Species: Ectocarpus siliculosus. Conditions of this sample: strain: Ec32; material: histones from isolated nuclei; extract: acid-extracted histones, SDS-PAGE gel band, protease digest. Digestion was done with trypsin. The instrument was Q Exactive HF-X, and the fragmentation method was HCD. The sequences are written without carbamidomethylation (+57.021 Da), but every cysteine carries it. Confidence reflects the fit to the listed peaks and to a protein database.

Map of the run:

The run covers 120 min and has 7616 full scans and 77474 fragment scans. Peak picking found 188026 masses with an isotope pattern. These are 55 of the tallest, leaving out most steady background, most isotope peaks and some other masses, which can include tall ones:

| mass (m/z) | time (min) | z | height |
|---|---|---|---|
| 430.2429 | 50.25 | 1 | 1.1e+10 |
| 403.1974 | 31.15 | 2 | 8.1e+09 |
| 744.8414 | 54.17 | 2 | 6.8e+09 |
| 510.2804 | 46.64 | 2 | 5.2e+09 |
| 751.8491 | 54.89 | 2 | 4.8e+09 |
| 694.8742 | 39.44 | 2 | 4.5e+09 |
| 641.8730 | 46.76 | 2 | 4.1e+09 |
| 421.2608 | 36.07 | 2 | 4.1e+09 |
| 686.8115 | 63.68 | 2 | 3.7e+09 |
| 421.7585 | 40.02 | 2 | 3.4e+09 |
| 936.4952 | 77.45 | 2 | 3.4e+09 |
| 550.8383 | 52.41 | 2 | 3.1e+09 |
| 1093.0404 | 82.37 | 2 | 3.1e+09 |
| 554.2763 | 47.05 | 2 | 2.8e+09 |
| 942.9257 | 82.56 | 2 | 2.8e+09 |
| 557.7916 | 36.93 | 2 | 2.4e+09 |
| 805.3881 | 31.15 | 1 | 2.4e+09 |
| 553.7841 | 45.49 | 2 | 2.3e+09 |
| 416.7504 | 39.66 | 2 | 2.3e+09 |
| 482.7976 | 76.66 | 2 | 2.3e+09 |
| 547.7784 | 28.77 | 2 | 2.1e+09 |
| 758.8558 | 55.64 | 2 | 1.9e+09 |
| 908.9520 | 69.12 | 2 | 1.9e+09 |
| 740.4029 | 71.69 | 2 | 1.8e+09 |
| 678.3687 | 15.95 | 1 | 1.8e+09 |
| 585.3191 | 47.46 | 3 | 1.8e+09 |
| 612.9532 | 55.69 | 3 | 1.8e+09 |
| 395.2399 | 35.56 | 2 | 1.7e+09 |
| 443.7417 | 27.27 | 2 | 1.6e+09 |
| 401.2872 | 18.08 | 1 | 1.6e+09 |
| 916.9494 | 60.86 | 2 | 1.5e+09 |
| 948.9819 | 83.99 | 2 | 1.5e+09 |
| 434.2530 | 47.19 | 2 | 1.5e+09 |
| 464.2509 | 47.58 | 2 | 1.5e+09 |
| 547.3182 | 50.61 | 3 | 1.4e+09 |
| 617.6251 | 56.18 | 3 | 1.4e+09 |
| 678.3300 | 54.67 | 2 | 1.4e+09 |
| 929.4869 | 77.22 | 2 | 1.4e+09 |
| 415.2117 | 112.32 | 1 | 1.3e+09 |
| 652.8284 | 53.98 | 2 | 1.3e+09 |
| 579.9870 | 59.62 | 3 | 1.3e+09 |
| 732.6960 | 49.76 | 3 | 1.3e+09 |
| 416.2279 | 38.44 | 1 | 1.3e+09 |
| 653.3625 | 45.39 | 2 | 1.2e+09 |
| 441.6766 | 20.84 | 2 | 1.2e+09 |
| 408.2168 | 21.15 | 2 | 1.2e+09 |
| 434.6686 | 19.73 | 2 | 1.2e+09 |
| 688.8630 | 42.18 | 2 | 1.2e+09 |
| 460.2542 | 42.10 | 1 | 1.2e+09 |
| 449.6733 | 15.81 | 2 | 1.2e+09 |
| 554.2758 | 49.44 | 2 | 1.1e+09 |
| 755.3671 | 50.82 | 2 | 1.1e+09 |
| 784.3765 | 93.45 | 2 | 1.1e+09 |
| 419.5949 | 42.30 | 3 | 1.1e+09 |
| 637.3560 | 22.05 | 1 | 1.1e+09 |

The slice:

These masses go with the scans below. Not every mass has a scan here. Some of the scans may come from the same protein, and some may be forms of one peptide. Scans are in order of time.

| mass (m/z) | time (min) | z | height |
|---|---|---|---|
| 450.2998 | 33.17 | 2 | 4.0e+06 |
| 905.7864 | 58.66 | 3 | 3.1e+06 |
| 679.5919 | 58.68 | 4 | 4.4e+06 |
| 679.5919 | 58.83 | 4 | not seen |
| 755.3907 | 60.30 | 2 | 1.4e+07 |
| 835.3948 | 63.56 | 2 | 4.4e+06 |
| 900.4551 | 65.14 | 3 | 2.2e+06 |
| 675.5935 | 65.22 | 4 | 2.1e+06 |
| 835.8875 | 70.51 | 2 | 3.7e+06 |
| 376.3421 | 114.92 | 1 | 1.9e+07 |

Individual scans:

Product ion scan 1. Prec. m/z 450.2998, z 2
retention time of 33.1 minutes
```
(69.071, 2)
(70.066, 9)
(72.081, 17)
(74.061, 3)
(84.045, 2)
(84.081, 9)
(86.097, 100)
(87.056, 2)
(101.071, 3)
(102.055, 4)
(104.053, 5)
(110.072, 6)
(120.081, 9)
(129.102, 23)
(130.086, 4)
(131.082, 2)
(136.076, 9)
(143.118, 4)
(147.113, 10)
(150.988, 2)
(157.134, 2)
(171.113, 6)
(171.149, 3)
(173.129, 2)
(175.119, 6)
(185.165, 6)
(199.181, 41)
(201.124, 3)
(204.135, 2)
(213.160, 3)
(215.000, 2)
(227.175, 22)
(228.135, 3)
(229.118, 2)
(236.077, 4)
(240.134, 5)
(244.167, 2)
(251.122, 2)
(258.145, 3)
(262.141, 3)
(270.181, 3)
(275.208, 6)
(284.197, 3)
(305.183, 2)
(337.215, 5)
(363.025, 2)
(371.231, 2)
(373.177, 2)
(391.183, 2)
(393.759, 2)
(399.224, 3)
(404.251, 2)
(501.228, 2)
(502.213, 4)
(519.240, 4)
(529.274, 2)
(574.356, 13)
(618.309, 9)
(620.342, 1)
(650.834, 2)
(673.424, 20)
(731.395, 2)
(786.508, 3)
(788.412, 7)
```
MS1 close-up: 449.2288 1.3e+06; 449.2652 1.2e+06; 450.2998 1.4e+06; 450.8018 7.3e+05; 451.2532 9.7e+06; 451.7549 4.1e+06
Proposed peptide: LLVGLEKK (confidence 99%)
From: FtsH protease (FTSH, D8LBE1)
Labelled peaks:
ion	m/z
Imm-V	72.08
Imm-E-H2O	84.05
Imm-K-NH3	84.08
Imm-L/I	86.10
Imm-E	102.06
y1-H2O	129.10
y1-NH3	130.09
internal-GL-CO	143.12
y1	147.11
internal-GL	171.11
internal-LV-CO	185.17
a2	199.18
internal-LV	213.16
b2	227.18
internal-EK-H2O	240.13
internal-EK	258.15
internal-LVG	270.18
y2	275.21
y6(2+)	337.22
internal-LEK	371.23
y7(2+)	393.76
internal-VGLE	399.22
y3	404.25
y5	574.36
y6	673.42
y7	786.51

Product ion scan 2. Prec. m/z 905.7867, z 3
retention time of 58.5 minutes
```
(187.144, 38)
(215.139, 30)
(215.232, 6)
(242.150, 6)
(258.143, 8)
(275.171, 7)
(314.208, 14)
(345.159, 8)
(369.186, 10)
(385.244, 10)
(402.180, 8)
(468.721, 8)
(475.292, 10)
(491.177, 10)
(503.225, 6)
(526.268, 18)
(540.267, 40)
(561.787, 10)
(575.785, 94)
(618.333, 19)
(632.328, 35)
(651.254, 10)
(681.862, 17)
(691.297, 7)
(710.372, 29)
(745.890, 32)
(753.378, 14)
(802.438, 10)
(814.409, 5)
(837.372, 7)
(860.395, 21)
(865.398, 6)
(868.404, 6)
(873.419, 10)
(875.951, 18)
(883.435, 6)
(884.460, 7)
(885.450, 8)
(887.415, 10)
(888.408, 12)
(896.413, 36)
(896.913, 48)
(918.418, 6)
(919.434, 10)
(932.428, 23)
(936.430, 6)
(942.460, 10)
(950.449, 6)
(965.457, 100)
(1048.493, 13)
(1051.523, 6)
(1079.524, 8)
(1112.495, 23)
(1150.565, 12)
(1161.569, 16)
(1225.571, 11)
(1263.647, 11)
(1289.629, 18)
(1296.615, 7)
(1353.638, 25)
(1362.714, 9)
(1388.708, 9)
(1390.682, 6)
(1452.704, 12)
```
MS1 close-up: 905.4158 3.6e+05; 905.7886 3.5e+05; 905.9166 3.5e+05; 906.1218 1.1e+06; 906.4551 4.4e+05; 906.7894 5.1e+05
Proposed peptide: TIVAYHEAGHAIVGALM(+15.99)PDYDTVQK (confidence 99%)
From: FtsH protease (FTSH, D8LBE1)
Labelled peaks:
ion	m/z
a2	187.14
b2	215.14
internal-GAL	242.15
y2-NH3	258.14
y2	275.17
b3	314.21
b4	385.24
y4	475.29
internal-PDYD	491.18
b10(2+)	540.27
b11(2+)	575.79
b12(2+)	632.33
b13(2+)	681.86
internal-PDYDTV	691.30
b14(2+)	710.37
b15(2+)	745.89
y6	753.38
b16(2+)	802.44
b7	814.41
y7	868.40
b17(2+)	875.95
b8	885.45
b9	942.46
y8	965.46
y9-CH4SO	1048.49
b10	1079.52
y9	1112.50
b11	1150.57
y10	1225.57
b12	1263.65
y12-CH4SO	1289.63
y11	1296.62
y12	1353.64
b13	1362.71
y13-CH4SO	1388.71
y13	1452.70

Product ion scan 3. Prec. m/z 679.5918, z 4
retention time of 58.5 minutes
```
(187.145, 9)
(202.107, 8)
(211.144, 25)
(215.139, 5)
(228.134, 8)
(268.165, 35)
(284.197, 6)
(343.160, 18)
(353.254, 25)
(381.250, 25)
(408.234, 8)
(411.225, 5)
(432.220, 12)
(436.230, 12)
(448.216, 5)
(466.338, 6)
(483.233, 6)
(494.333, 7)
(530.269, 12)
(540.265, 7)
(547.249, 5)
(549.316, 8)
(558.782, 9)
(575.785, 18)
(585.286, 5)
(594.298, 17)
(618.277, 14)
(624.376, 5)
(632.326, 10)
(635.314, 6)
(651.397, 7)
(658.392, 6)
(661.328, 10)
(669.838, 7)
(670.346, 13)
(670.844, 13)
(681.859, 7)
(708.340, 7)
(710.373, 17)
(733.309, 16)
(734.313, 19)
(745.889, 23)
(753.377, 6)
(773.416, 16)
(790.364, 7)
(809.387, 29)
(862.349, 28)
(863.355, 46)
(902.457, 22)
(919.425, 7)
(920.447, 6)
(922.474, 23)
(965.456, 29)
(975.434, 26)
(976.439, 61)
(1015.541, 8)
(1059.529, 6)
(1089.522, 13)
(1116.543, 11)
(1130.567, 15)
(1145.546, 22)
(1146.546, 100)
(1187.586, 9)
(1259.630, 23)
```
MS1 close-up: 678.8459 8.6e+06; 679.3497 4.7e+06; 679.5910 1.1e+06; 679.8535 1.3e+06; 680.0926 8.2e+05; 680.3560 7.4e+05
Same neutral mass as scan 2, in a different charge state and at about the same time. Shared peaks include that scan's b10(2+), b11(2+), b12(2+), b13(2+), b14(2+), b15(2+), y6 and y8.
Proposed peptide: TIVAYHEAGHAIVGALM(+15.99)PDYDTVQK (confidence 90%)
From: FtsH protease (FTSH, D8LBE1)
Labelled peaks:
ion	m/z
a2	187.15
b2	215.14
y8(2+)	483.23
b10(2+)	540.27
b11(2+)	575.79
b12(2+)	632.33
b13(2+)	681.86
b14(2+)	710.37
b15(2+)	745.89
y6	753.38
y8	965.46
Probably co-isolated: LNDLEDALQQAK, charge 2, m/z 679.35; its peaks: b2 228.13, b3 343.16, b5 585.29, y6 658.39, y7 773.42, y8 902.46, y9 1015.54, y10 1130.57

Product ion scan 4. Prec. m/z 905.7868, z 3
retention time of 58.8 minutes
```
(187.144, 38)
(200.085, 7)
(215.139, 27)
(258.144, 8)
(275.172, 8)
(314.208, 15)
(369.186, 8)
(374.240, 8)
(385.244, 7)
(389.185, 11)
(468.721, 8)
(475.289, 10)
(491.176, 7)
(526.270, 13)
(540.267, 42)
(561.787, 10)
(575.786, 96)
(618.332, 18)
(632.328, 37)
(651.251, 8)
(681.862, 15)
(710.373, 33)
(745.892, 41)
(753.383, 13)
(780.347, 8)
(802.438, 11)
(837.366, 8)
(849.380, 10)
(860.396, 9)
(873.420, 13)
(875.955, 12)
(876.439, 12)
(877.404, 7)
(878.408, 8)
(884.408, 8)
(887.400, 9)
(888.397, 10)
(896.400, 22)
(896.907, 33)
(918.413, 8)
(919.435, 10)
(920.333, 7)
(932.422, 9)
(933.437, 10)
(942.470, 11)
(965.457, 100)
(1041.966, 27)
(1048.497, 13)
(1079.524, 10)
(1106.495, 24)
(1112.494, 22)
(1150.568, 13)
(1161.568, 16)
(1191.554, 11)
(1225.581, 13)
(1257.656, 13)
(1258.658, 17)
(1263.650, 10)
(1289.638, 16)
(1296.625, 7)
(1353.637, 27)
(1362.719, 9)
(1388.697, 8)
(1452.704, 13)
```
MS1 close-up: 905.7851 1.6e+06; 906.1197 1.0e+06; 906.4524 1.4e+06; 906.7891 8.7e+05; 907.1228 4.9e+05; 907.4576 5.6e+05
Same precursor as scan 2 and at about the same time. The peaks in common include scan 2's y4, y6, y8, y9, y10, y11, y12 and y13.
Proposed peptide: TIVAYHEAGHAIVGALM(+15.99)PDYDTVQK (confidence 99%)
From: FtsH protease (FTSH, D8LBE1)
Labelled peaks:
ion	m/z
a2	187.14
b2	215.14
y2-NH3	258.14
y2	275.17
b3	314.21
y3	374.24
b4	385.24
internal-GALM(+15.99)	389.19
y4	475.29
internal-PDYD	491.18
b10(2+)	540.27
b11(2+)	575.79
b12(2+)	632.33
b13(2+)	681.86
b14(2+)	710.37
b15(2+)	745.89
y6	753.38
b16(2+)	802.44
b17(2+)	875.96
b9	942.47
y8	965.46
y9-CH4SO	1048.50
b10	1079.52
y9	1112.49
b11	1150.57
y10	1225.58
b12	1263.65
y12-CH4SO	1289.64
y11	1296.63
y12	1353.64
b13	1362.72
y13	1452.70

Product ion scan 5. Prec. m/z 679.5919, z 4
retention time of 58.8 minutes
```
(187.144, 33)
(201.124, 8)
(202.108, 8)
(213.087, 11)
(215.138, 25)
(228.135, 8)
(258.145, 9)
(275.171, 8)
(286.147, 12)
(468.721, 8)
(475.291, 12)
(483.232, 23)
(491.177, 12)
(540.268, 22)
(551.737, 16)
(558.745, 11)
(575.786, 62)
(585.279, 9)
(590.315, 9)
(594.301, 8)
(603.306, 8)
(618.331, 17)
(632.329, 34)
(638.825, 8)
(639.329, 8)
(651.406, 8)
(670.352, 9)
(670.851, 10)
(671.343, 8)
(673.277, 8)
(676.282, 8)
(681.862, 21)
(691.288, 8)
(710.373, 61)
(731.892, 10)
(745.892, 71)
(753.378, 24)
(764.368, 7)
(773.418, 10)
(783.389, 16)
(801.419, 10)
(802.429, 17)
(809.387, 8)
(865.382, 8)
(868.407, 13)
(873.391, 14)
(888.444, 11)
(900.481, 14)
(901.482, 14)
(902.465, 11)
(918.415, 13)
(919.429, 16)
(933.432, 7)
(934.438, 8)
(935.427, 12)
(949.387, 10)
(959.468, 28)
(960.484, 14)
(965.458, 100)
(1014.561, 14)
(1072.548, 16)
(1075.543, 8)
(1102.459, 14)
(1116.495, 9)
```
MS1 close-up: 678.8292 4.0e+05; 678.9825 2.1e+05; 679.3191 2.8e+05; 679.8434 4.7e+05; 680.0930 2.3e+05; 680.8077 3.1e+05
Same neutral mass as scan 4, at another charge and at about the same time. Shared peaks include that scan's b13(2+), b14(2+), b15(2+), b16(2+), y2, y4, y6 and y8.
Proposed peptide: TIVAYHEAGHAIVGALM(+15.99)PDYDTVQK (confidence 99%)
From: FtsH protease (FTSH, D8LBE1)
Labelled peaks:
ion	m/z
a2	187.14
internal-TV	201.12
internal-PD	213.09
b2	215.14
internal-VQ	228.14
y2-NH3	258.15
y2	275.17
y4	475.29
y8(2+)	483.23
internal-PDYD	491.18
b10(2+)	540.27
b11(2+)	575.79
y5	590.32
b12(2+)	632.33
b13(2+)	681.86
b14(2+)	710.37
b15(2+)	745.89
y6	753.38
b16(2+)	802.43
y7	868.41
y8	965.46

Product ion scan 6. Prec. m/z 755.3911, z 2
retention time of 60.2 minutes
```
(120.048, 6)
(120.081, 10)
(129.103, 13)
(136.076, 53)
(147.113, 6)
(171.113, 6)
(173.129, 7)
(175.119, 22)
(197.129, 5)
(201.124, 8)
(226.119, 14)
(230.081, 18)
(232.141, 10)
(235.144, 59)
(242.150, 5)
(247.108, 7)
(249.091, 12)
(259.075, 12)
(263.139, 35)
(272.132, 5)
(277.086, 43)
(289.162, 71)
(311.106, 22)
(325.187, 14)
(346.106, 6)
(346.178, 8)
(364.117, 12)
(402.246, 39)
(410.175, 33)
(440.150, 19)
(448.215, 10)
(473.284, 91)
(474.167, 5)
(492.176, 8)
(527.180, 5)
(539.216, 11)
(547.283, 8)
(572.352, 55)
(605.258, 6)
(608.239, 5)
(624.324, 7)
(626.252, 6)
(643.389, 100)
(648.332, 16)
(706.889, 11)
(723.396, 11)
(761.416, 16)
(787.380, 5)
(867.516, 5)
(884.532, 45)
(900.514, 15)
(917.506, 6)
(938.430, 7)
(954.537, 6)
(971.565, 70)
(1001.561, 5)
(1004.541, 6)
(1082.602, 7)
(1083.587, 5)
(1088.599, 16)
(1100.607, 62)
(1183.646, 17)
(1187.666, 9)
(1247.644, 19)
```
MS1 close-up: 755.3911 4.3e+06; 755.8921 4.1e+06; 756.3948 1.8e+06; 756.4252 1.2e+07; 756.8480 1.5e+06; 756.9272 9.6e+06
Proposed peptide: VYM(+15.99)ESQLAVALGGR (confidence 99%)
From: FtsH protease (FTSH, D8LBE1)
Labelled peaks:
ion	m/z
Imm-Y	136.08
internal-AV	171.11
y1	175.12
y2	232.14
a2	235.14
internal-QL	242.15
internal-M(+15.99)E-CO	249.09
internal-M(+15.99)E-H2O	259.08
b2	263.14
internal-M(+15.99)E	277.09
y3	289.16
internal-YM(+15.99)	311.11
internal-M(+15.99)ES-H2O	346.11
b3-CH4SO	346.18
internal-M(+15.99)ES	364.12
y4	402.25
b3	410.18
internal-YM(+15.99)E	440.15
y5	473.28
internal-M(+15.99)ESQ	492.18
internal-YM(+15.99)ES	527.18
b4	539.22
y6	572.35
b5-H2O	608.24
y12(2+)	624.32
b5	626.25
y7	643.39
p-CH4SO(2+)	723.40
y9	884.53
b8	938.43
y10-NH3	954.54
y10	971.57
y11-H2O	1082.60
y11-NH3	1083.59
y11	1100.61
y12-CH4SO	1183.65
y12	1247.64

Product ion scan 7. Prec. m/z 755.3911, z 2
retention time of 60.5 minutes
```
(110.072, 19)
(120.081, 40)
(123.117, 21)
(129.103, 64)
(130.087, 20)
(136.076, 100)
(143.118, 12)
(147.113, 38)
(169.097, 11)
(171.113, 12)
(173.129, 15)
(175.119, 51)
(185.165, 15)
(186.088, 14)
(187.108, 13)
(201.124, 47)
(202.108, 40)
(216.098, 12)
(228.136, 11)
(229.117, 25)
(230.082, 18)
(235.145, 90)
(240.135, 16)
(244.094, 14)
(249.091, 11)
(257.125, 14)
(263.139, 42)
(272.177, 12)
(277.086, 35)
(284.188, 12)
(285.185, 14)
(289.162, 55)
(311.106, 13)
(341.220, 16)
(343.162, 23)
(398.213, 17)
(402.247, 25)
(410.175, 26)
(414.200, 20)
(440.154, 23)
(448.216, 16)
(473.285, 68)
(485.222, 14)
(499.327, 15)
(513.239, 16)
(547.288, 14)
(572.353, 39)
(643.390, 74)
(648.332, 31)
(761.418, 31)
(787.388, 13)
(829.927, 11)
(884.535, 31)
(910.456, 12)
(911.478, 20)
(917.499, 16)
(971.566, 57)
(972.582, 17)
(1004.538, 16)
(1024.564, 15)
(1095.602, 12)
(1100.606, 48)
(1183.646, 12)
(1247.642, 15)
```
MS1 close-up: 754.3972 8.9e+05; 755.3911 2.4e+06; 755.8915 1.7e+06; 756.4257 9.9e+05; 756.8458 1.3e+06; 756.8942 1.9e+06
Same precursor as scan 6 and at about the same time. Shared peaks include scan 6's y4, y5, y6, y7, y9, y10, y11 and y12.
Proposed peptide: VYM(+15.99)ESQLAVALGGR (confidence 99%)
From: FtsH protease (FTSH, D8LBE1)
Labelled peaks:
ion	m/z
Imm-Y	136.08
internal-AV-CO	143.12
internal-AV	171.11
y1	175.12
internal-SQ	216.10
internal-LGG	228.14
a2	235.15
internal-M(+15.99)E-CO	249.09
b2	263.14
internal-M(+15.99)E	277.09
y3	289.16
internal-YM(+15.99)	311.11
internal-VALG	341.22
y4	402.25
b3	410.18
y5	473.29
y6	572.35
y7	643.39
y9	884.54
y10	971.57
y11	1100.61
y12-CH4SO	1183.65
y12	1247.64

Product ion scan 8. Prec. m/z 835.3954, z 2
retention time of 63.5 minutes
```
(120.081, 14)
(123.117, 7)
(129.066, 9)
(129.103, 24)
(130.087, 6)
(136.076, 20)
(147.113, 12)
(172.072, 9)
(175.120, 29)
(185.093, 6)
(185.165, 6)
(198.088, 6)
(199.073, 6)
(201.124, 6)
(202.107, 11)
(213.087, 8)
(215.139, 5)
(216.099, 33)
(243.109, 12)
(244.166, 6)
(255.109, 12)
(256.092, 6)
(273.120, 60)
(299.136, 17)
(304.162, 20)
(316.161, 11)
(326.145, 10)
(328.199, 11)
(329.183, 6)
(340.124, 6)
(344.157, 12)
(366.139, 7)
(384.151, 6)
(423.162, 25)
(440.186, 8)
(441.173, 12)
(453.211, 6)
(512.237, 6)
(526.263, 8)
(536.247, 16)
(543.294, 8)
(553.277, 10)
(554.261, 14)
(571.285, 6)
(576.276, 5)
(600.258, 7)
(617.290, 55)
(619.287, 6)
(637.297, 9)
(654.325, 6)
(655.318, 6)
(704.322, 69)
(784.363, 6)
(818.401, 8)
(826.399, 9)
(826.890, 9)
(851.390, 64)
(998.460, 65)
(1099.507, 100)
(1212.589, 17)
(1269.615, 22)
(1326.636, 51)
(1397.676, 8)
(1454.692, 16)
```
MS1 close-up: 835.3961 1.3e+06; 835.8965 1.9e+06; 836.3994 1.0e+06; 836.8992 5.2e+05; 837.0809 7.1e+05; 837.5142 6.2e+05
Proposed peptide: TNGAGGLTFFSPSEER (confidence 98%)
From: FtsH protease (FTSH, D8LBE1)
Labelled peaks:
ion	m/z
Imm-F	120.08
internal-GA	129.07
internal-NG	172.07
y1	175.12
internal-SP	185.09
b2-H2O	198.09
b2-NH3	199.07
internal-LT	215.14
b2	216.10
internal-NGA	243.11
b3-H2O	255.11
b3-NH3	256.09
b3	273.12
y2	304.16
a4	316.16
b4-H2O	326.15
internal-GGLT	329.18
b4	344.16
b5-NH3	384.15
b6-H2O	440.19
b6-NH3	441.17
a7	543.29
b7-H2O	553.28
b7-NH3	554.26
b7	571.29
y5-NH3	600.26
y5	617.29
b8-H2O	654.33
y6	704.32
p-NH3(2+)	826.89
y7	851.39
y8	998.46
y9	1099.51
y10	1212.59
y11	1269.62
y12	1326.64
y13	1397.68
y14	1454.69

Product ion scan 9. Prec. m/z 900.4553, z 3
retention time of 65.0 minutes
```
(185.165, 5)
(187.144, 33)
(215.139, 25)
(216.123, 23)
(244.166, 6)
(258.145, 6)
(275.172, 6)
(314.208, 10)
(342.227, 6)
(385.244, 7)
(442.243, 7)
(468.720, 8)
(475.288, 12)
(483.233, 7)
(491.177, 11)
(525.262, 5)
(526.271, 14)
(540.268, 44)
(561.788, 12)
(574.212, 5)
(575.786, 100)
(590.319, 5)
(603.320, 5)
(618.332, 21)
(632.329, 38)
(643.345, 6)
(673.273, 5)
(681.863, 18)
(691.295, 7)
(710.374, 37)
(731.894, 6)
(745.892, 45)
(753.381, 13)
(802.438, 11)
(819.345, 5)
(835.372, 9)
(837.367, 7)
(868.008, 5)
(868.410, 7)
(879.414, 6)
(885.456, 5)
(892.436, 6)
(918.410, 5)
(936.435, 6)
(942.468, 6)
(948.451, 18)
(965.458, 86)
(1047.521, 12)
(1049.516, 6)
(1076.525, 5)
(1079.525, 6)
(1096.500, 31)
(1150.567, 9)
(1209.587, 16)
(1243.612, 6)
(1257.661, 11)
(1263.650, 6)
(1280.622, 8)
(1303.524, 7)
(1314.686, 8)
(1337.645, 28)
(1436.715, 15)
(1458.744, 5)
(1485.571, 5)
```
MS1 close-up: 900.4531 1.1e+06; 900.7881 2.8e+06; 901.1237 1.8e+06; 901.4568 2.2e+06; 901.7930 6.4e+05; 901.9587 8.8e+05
Relative to scan 3, the neutral mass is about 15.99 Da lighter. The peaks in common include scan 3's b11(2+), b12(2+), b13(2+), b14(2+), b15(2+), y6, y8 and y8(2+).
Proposed peptide: TIVAYHEAGHAIVGALMPDYDTVQK (confidence 99%)
From: FtsH protease (FTSH, D8LBE1)
Labelled peaks:
ion	m/z
a2	187.14
b2	215.14
y2-NH3	258.15
y2	275.17
b3	314.21
b4	385.24
y4	475.29
y8(2+)	483.23
internal-PDYD	491.18
b10(2+)	540.27
b11(2+)	575.79
y5	590.32
b12(2+)	632.33
b13(2+)	681.86
internal-PDYDTV	691.30
b14(2+)	710.37
b15(2+)	745.89
y6	753.38
b16(2+)	802.44
y7	868.41
b8	885.46
b9	942.47
y8	965.46
y20(2+)	1076.53
b10	1079.53
y9	1096.50
b11	1150.57
y10	1209.59
b12	1263.65
y11	1280.62
y12	1337.65
y13	1436.72

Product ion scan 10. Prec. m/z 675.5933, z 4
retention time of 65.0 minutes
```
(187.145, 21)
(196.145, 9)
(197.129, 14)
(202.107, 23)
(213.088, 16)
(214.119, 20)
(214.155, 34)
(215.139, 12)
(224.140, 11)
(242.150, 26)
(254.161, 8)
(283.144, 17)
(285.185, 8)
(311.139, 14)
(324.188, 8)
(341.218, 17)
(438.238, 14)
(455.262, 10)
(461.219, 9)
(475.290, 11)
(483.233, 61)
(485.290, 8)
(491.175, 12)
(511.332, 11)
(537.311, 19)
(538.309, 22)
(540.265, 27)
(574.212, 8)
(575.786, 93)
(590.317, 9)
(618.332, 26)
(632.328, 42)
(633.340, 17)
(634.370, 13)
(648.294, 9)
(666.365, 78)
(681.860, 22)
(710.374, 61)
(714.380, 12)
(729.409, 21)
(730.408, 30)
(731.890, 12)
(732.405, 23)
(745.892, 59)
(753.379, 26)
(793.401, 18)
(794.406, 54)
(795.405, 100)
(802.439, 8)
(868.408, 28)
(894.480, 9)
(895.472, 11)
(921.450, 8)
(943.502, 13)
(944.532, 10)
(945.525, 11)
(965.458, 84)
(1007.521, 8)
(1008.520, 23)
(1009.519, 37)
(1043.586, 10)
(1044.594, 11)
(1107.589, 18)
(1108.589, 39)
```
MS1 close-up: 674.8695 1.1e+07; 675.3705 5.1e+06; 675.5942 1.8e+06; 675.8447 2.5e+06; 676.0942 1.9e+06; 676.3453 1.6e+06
Same neutral mass as scan 9, at another charge and at about the same time. Recurring here: scan 9's b15(2+), b16(2+), y4, y5, y6, y7, y8 and y8(2+).
Proposed peptide: TIVAYHEAGHAIVGALMPDYDTVQK (confidence 99%)
From: FtsH protease (FTSH, D8LBE1)
Labelled peaks:
ion	m/z
a2	187.15
b2-H2O	197.13
b2	215.14
internal-GAL	242.15
internal-AIVG	341.22
y4	475.29
y8(2+)	483.23
internal-PDYD	491.18
b10(2+)	540.27
b11(2+)	575.79
y5	590.32
b12(2+)	632.33
b13(2+)	681.86
b14(2+)	710.37
b15(2+)	745.89
y6	753.38
b16(2+)	802.44
y7	868.41
y8	965.46

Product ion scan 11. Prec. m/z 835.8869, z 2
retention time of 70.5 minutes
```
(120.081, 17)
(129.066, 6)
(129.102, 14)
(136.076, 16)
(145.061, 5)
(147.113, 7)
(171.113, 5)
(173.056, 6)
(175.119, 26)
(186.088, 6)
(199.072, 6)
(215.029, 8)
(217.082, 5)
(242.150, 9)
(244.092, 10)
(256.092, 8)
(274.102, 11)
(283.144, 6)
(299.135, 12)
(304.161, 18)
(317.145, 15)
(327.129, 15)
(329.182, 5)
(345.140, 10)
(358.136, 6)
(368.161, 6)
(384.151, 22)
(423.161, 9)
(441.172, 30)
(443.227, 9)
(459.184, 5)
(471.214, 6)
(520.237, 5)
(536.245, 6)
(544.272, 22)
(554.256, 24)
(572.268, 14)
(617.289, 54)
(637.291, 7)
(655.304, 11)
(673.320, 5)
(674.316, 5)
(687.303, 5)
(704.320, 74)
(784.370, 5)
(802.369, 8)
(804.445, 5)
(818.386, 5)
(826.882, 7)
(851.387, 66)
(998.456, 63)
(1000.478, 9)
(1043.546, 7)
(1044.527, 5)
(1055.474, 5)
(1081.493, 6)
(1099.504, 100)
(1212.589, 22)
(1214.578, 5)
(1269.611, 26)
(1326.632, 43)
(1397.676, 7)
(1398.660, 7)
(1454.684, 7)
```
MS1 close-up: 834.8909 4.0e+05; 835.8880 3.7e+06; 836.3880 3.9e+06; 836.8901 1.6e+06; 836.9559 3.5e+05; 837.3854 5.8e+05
Compared with scan 8, the neutral mass is about 0.98 Da heavier. Recurring here: scan 8's y7, y8, y9, y10, y11, y12, y13 and y14. Shifted by that mass: that scan's b2 to 217.08, b3 to 274.10, b4 to 345.14, b7 to 572.27.
Proposed peptide: TN(+0.98)GAGGLTFFSPSEER (confidence 98%)
From: FtsH protease (FTSH, D8LBE1)
Labelled peaks:
ion	m/z
Imm-F	120.08
internal-GA	129.07
internal-N(+0.98)G-CO	145.06
internal-GL	171.11
internal-N(+0.98)G	173.06
y1	175.12
internal-GAG	186.09
b2-H2O	199.07
b2	217.08
internal-N(+0.98)GA	244.09
b3-H2O	256.09
b3	274.10
y2	304.16
a4	317.15
b4-H2O	327.13
internal-GGLT	329.18
b4	345.14
b5-H2O	384.15
b6-H2O	441.17
b6	459.18
y4	520.24
a7	544.27
b7-H2O	554.26
b7	572.27
y5	617.29
b8-H2O	655.30
b8	673.32
y6	704.32
b9-H2O	802.37
p-H2O(2+)	826.88
y7	851.39
y8	998.46
y9-H2O	1081.49
y9	1099.50
y10	1212.59
y11	1269.61
y12	1326.63
y13	1397.68
y14	1454.68

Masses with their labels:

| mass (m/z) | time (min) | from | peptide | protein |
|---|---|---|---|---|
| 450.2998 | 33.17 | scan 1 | LLVGLEKK | FTSH |
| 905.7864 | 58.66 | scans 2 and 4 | TIVAYHEAGHAIVGALM(+15.99)PDYDTVQK | FTSH |
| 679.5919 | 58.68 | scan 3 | TIVAYHEAGHAIVGALM(+15.99)PDYDTVQK | FTSH |
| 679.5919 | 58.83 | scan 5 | TIVAYHEAGHAIVGALM(+15.99)PDYDTVQK | FTSH |
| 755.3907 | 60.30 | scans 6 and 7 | VYM(+15.99)ESQLAVALGGR | FTSH |
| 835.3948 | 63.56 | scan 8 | TNGAGGLTFFSPSEER | FTSH |
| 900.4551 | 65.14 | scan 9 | TIVAYHEAGHAIVGALMPDYDTVQK | FTSH |
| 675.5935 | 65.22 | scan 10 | TIVAYHEAGHAIVGALMPDYDTVQK | FTSH |
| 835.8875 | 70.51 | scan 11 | TN(+0.98)GAGGLTFFSPSEER | FTSH |
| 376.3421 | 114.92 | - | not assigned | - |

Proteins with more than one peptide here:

- Scans 1, 2, 3, 4, 5, 6, 7, 8, 9, 10 and 11: 4 peptides of FtsH protease (FTSH, D8LBE1). These scans cover residues 508-515, 525-549, 556-571 and 580-593 of its 738 residues.